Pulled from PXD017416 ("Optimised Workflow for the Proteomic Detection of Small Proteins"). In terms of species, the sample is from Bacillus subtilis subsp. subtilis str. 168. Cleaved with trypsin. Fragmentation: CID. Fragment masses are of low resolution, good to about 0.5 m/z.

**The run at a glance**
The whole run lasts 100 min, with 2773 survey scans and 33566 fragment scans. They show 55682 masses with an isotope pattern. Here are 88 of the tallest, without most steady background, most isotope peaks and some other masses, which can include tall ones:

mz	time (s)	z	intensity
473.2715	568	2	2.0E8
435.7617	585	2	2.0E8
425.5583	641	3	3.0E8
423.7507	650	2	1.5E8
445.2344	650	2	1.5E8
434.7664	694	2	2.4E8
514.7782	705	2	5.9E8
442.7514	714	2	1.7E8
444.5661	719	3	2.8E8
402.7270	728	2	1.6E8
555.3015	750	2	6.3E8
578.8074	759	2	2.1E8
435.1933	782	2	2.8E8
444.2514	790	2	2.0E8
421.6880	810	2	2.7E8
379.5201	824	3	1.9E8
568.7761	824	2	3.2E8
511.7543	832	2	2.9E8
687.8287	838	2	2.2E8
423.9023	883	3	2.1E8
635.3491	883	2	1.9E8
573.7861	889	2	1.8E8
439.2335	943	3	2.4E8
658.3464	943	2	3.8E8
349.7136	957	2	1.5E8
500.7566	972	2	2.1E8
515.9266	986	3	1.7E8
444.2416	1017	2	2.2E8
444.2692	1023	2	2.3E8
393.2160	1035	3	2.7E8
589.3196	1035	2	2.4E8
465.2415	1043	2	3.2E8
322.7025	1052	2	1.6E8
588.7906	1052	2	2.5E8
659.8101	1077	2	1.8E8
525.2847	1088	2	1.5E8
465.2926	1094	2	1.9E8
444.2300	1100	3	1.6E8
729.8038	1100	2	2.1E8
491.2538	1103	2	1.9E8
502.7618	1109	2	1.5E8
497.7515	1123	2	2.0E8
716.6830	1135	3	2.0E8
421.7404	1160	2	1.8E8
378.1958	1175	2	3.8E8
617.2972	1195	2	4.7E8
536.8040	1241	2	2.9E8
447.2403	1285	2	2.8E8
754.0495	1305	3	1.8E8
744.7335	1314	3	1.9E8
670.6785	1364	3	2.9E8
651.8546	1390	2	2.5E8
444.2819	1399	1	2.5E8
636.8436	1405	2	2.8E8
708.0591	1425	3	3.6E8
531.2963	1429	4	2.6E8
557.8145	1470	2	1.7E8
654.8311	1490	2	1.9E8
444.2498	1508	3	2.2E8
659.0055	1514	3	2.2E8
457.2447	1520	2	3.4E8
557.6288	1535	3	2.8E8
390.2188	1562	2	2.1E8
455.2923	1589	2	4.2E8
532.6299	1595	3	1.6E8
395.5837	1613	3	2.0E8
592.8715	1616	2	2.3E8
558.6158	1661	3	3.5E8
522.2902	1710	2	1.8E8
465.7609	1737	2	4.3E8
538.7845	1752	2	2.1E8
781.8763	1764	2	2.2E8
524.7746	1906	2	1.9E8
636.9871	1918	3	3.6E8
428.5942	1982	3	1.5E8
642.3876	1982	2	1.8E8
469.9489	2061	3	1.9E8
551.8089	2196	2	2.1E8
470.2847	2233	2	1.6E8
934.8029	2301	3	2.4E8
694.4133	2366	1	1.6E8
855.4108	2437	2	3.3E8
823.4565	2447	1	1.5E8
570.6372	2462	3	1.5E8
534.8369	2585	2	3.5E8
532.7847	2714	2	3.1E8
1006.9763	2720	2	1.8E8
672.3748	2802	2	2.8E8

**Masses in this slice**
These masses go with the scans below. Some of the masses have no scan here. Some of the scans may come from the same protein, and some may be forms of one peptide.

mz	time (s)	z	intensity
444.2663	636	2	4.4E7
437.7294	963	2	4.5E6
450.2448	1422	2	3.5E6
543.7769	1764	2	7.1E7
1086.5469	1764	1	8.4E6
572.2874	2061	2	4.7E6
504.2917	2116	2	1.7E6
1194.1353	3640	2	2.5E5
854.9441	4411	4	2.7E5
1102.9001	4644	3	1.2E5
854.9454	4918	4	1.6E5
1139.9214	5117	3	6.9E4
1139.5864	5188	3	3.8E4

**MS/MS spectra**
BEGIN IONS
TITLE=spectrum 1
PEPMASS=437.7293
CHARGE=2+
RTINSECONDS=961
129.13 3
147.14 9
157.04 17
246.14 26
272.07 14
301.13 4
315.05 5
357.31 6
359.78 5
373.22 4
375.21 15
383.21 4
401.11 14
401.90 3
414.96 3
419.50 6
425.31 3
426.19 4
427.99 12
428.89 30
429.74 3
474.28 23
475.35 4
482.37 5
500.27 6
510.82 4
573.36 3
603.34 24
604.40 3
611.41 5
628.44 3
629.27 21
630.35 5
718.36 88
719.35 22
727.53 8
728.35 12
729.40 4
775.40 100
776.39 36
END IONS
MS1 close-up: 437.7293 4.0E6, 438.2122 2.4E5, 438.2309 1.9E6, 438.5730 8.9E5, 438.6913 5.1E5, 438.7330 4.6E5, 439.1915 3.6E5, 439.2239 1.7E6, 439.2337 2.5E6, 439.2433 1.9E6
Candidates: {"VGDQ[Deamidated]VEVK": "near certain, 99%"}
From: Uncharacterized protein YabR (yabR, P37560)
Fragment assignments: 147.14: y1 | 246.14: y2 | 375.21: y3 | 474.28: y4 | 603.34: y5 | 718.36: y6 | 359.78: y6²⁺ | 775.40: y7 | 157.04: b2 | 272.07: b3 | 401.11: b4 | 500.27: b5 | 629.27: b6 | 728.35: b7 | 383.21: b4-H2O | 373.22: a4 | 428.89: precursor-H2O²⁺ | 475.35: y4 iso1 | 604.40: y5 iso1 | 630.35: b6 iso1 | 719.35: y6 iso1 | 729.40: b7 iso1 | 776.39: y7 iso1

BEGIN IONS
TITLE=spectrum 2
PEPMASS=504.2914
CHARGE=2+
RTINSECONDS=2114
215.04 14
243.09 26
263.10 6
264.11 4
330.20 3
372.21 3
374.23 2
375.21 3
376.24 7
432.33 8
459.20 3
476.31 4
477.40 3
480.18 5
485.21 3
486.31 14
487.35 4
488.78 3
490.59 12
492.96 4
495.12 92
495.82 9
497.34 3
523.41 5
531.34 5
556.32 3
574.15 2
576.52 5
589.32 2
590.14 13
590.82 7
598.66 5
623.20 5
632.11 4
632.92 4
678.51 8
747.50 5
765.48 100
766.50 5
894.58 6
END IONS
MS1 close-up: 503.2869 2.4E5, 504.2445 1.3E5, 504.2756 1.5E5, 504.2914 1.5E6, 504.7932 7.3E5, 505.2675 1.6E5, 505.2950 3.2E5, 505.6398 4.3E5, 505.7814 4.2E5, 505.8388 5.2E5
Candidates: {"LESFVTALK": "near certain, 99%"}
From: Immunity protein WapI (wapI, Q07836)
Fragment assignments: 432.33: y4 | 531.34: y5 | 678.51: y6 | 765.48: y7 | 894.58: y8 | 243.09: b2 | 330.20: b3 | 747.50: y7-H2O | 459.20: b4-H2O | 215.04: a2 | 495.12: precursor-H2O²⁺ | 766.50: y7 iso1

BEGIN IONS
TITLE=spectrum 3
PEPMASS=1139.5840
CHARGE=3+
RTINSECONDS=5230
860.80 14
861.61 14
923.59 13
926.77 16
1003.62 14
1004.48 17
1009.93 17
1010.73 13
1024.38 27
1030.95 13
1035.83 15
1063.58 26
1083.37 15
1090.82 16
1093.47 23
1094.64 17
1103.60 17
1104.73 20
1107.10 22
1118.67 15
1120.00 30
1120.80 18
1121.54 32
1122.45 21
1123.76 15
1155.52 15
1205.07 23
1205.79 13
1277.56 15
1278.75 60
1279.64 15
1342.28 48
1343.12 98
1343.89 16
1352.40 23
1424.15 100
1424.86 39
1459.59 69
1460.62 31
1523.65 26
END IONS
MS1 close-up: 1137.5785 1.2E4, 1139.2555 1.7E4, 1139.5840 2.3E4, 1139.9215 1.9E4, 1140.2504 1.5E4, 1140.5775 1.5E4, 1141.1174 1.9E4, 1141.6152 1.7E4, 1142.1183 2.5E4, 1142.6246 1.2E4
Candidates: {"VTGLQAYGAFVALDEETQ[Deamidated]GLVHISEVTHGFVK": "likely, 70%"}
From: General stress protein 13 (yugI, P80870), if the peptide is right
Fragment assignments: 1003.62: y9 | 1063.58: y19²⁺ | 1120.00: y20²⁺ | 1155.52: y21²⁺ | 1205.07: y22²⁺ | 1278.75: y23²⁺ | 1343.12: y25²⁺ | 1424.15: y26²⁺ | 1459.59: y27²⁺ | 1523.65: y28²⁺

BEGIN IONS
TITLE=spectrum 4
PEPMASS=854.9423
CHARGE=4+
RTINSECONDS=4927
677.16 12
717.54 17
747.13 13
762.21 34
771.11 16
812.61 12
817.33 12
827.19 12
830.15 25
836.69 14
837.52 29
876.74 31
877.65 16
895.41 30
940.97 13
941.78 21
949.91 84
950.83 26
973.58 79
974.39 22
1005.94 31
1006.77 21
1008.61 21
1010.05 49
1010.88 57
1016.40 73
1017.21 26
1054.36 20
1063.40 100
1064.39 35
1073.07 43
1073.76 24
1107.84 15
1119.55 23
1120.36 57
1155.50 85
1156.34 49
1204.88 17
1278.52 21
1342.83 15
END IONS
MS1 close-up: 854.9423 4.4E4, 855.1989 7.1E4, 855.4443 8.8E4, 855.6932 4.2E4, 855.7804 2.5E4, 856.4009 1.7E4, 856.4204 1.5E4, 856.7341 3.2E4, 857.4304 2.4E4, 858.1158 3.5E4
Candidates: {"VTGLQAYGAFVALDEETQGLVHISEVTHGFVK via the M+1 peak": "toss-up, 40%", "VTGLQAYGAFVALDEETQ[Deamidated]GLVHISEVTHGFVK": "long shot, 35%"}
Deamidation and a 13C precursor both add about 1 Da.
From: General stress protein 13 (yugI, P80870), if the peptide is right
Fragment assignments (first sequence): 677.16: y12²⁺ | 762.21: y14²⁺ | 876.74: y16²⁺ | 940.97: y17²⁺ | 1005.94: y18²⁺ | 1063.40: y19²⁺ | 1119.55: y20²⁺ | 1155.50: y21²⁺ | 1204.88: y22²⁺ | 1278.52: y23²⁺ | 895.41: y25³⁺ | 949.91: y26³⁺ | 973.58: y27³⁺ | 1008.61: b10

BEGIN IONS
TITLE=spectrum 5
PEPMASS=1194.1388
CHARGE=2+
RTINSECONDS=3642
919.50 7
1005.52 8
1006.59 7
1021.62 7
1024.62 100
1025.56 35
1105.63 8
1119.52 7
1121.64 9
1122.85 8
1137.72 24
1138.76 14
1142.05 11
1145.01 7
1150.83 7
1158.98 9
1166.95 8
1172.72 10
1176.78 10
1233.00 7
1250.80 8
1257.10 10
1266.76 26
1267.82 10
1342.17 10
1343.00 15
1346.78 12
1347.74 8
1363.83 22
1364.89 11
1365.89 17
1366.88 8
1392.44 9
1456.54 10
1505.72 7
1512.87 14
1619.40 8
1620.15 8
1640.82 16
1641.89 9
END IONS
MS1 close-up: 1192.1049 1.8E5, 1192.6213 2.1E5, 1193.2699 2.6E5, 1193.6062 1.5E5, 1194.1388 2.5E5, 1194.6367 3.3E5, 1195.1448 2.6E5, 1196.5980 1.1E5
Candidates: {"ITGITNFGAFVELPGGSTGLVHIS": "very likely, 90%"}
From: Uncharacterized protein YabR (yabR, P37560)
Fragment assignments: 1024.62: y11 | 1137.72: y12 | 1266.76: y13 | 1365.89: y14 | 1512.87: y15 | 1640.82: y17 | 1121.64: b11 | 1250.80: b12 | 1363.83: b13 | 1005.52: b10-NH3 | 1346.78: b13-NH3 | 1025.56: y11 iso1 | 1138.76: y12 iso1 | 1267.82: y13 iso1 | 1364.89: b13 iso1 | 1366.88: y14 iso1 | 1641.89: y17 iso1

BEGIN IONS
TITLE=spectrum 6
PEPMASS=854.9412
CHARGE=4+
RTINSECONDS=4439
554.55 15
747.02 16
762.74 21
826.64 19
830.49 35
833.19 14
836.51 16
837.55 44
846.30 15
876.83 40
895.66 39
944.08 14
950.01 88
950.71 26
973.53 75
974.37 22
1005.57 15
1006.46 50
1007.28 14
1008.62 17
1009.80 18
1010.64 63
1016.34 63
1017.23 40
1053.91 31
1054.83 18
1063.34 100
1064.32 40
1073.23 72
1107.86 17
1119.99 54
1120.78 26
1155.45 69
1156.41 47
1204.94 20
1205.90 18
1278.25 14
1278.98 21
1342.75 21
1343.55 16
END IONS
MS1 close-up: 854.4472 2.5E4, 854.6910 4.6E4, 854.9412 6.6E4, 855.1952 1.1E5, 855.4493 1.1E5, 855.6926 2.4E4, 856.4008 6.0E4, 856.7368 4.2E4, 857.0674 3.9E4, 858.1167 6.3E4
Candidates: {"VTGLQAYGAFVALDEETQ[Deamidated]GLVHISEVTHGFVK": "toss-up, 50%", "VTGLQAYGAFVALDEETQGLVHISEVTHGFVK via the M+1 peak": "long shot, 5%"}
Deamidation and a 13C precursor both add about 1 Da.
From: General stress protein 13 (yugI, P80870), if the peptide is right
Fragment assignments (first sequence): 826.64: y15²⁺ | 1006.46: y18²⁺ | 1063.34: y19²⁺ | 1119.99: y20²⁺ | 1155.45: y21²⁺ | 1204.94: y22²⁺ | 1278.98: y23²⁺ | 1342.75: y25²⁺ | 895.66: y25³⁺ | 950.01: y26³⁺ | 973.53: y27³⁺ | 1016.34: y28³⁺ | 1053.91: y29³⁺ | 1073.23: y30³⁺ | 1008.62: b10 | 833.19: b16²⁺ | 876.83: y16²⁺ or y24³⁺

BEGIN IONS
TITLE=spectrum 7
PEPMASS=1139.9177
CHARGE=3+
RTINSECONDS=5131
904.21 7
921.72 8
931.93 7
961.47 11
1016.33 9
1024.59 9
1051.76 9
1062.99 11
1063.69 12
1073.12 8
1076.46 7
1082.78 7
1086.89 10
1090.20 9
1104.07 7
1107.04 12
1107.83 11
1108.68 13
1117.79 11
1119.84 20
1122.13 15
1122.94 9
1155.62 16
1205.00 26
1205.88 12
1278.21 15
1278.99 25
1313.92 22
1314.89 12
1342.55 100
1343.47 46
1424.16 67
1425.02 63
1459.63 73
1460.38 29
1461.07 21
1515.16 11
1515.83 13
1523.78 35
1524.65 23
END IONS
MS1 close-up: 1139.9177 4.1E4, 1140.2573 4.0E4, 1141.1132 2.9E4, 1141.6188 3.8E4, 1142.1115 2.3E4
Candidates: {"VTGLQAYGAFVALDEETQ[Deamidated]GLVHISEVTHGFVK via the M+1 peak": "very likely, 85%"}
From: General stress protein 13 (yugI, P80870)
Fragment assignments: 1063.69: y19²⁺ | 1155.62: y21²⁺ | 1205.00: y22²⁺ | 1278.99: y23²⁺ | 1342.55: y25²⁺ | 1424.16: y26²⁺ | 1459.63: y27²⁺ | 1523.78: y28²⁺ | 1016.33: y28³⁺ | 1073.12: y30³⁺ | 1082.78: b21²⁺

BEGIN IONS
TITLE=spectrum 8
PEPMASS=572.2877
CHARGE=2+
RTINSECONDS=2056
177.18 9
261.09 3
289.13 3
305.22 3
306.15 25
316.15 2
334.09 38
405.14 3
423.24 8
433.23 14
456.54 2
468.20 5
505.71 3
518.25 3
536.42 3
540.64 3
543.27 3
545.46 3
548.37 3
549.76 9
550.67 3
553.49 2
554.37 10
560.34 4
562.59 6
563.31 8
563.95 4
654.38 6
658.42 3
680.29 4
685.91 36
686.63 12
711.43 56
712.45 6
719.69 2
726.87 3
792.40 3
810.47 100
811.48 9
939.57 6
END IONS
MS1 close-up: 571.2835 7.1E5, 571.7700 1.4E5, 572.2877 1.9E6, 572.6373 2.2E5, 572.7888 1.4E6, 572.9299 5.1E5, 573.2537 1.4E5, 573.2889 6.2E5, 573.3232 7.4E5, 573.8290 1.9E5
Candidates: {"[Carbamidomethyl]-FEVGSVYTGK": "likely, 70%", "FE[Carbamidomethyl]VGSVYTGK": "long shot, 15%"}
Same sequence; the site is what is uncertain.
From: General stress protein 13 (yugI, P80870)
Fragment assignments (first sequence): 305.22: y3 | 468.20: y4 | 654.38: y6 | 711.43: y7 | 810.47: y8 | 939.57: y9 | 334.09: b2 | 433.23: b3 | 792.40: y8-H2O | 316.15: b2-H2O | 658.42: b6-H2O | 177.18: a1 | 306.15: a2 | 563.31: precursor-H2O²⁺ | 712.45: y7 iso1 | 811.48: y8 iso1

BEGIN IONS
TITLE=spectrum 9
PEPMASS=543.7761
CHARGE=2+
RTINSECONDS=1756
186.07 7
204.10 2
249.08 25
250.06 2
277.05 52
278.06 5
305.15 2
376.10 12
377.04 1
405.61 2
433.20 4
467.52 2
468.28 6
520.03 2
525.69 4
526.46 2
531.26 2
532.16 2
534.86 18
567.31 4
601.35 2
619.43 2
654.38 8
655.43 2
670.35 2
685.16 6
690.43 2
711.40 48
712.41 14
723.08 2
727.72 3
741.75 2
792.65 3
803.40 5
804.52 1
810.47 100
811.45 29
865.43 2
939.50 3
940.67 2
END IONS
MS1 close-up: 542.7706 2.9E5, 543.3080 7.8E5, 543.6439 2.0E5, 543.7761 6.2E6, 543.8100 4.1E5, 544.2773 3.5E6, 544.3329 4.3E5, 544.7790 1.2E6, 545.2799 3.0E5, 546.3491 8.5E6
Candidates: {"FEVGSVYTGK": "near certain, 99%"}
From: General stress protein 13 (yugI, P80870)
Fragment assignments: 204.10: y2 | 305.15: y3 | 468.28: y4 | 567.31: y5 | 654.38: y6 | 711.40: y7 | 810.47: y8 | 939.50: y9 | 277.05: b2 | 376.10: b3 | 433.20: b4 | 619.43: b6 | 186.07: y2-H2O | 601.35: b6-H2O | 865.43: b8-H2O | 249.08: a2 | 534.86: precursor-H2O²⁺ | 377.04: b3 iso1 | 655.43: y6 iso1 | 712.41: y7 iso1 | 811.45: y8 iso1 | 940.67: y9 iso1

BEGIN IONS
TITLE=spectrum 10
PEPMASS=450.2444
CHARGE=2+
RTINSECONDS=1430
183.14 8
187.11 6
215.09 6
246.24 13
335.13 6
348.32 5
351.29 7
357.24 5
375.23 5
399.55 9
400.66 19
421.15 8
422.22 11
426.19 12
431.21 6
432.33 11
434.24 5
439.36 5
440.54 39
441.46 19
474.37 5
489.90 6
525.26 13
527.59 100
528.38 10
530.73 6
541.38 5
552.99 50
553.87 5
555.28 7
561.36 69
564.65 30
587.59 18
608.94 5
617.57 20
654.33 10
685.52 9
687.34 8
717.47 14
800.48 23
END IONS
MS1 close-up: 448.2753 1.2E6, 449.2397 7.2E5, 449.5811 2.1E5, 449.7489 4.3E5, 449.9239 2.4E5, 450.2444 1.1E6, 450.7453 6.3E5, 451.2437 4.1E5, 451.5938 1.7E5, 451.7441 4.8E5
Candidates: unassigned

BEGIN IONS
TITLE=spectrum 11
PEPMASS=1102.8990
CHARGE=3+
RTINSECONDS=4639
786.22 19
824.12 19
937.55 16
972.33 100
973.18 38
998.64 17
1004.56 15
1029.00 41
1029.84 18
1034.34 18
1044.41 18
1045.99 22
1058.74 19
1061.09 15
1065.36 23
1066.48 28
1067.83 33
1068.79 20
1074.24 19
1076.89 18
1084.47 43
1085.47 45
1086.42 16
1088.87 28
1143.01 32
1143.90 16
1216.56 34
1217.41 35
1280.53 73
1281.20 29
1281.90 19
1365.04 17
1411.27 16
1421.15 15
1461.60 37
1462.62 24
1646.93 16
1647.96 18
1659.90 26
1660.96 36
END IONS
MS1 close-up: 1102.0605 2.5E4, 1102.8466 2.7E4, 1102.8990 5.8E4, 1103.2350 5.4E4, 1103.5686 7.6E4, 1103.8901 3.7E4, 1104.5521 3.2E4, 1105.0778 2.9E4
Candidates: {"ITGITNFGAFVELPGGSTGLVHISEVADN[Deamidated]YVK": "toss-up, 40%"}
From: Uncharacterized protein YabR (yabR, P37560), if the peptide is right
Fragment assignments: 972.33: y19²⁺ | 1029.00: y20²⁺ | 1143.01: y22²⁺ | 1216.56: y23²⁺ | 1280.53: y25²⁺ | 1411.27: y27²⁺ | 1461.60: y28²⁺ | 1065.36: y31³⁺ | 1085.47: b22²⁺ | 1004.56: b10-H2O

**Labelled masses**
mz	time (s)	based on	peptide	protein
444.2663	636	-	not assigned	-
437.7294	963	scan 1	VGDQ[Deamidated]VEVK	yabR
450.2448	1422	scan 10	not assigned	-
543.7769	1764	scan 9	FEVGSVYTGK	yugI
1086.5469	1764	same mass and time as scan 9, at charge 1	FEVGSVYTGK	yugI
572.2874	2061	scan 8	[Carbamidomethyl]-FEVGSVYTGK (site uncertain)	yugI
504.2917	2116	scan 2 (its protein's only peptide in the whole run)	LESFVTALK	wapI (rests on one peptide)
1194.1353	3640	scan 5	ITGITNFGAFVELPGGSTGLVHIS	yabR
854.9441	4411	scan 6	VTGLQAYGAFVALDEETQ[Deamidated]GLVHISEVTHGFVK (only a guess)	yugI, if the peptide is right
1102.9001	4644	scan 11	ITGITNFGAFVELPGGSTGLVHISEVADN[Deamidated]YVK (only a guess)	yabR, if the peptide is right
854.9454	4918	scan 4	VTGLQAYGAFVALDEETQGLVHISEVTHGFVK via the M+1 peak (only a guess)	yugI, if the peptide is right
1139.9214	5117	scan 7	VTGLQAYGAFVALDEETQ[Deamidated]GLVHISEVTHGFVK via the M+1 peak	yugI
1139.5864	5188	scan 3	VTGLQAYGAFVALDEETQ[Deamidated]GLVHISEVTHGFVK (uncertain)	yugI, if the peptide is right

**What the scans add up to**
- Scans 1 and 5: 2 peptides of Uncharacterized protein YabR (yabR, P37560). These scans cover residues 13-36 and 52-59 of its 128 residues. Scan 11 may belong here too.
- Scans 7, 8 and 9: 2 peptides of General stress protein 13 (yugI, P80870). These scans cover residues 5-46 of its 130 residues. Scans 3, 4 and 6 may belong here too.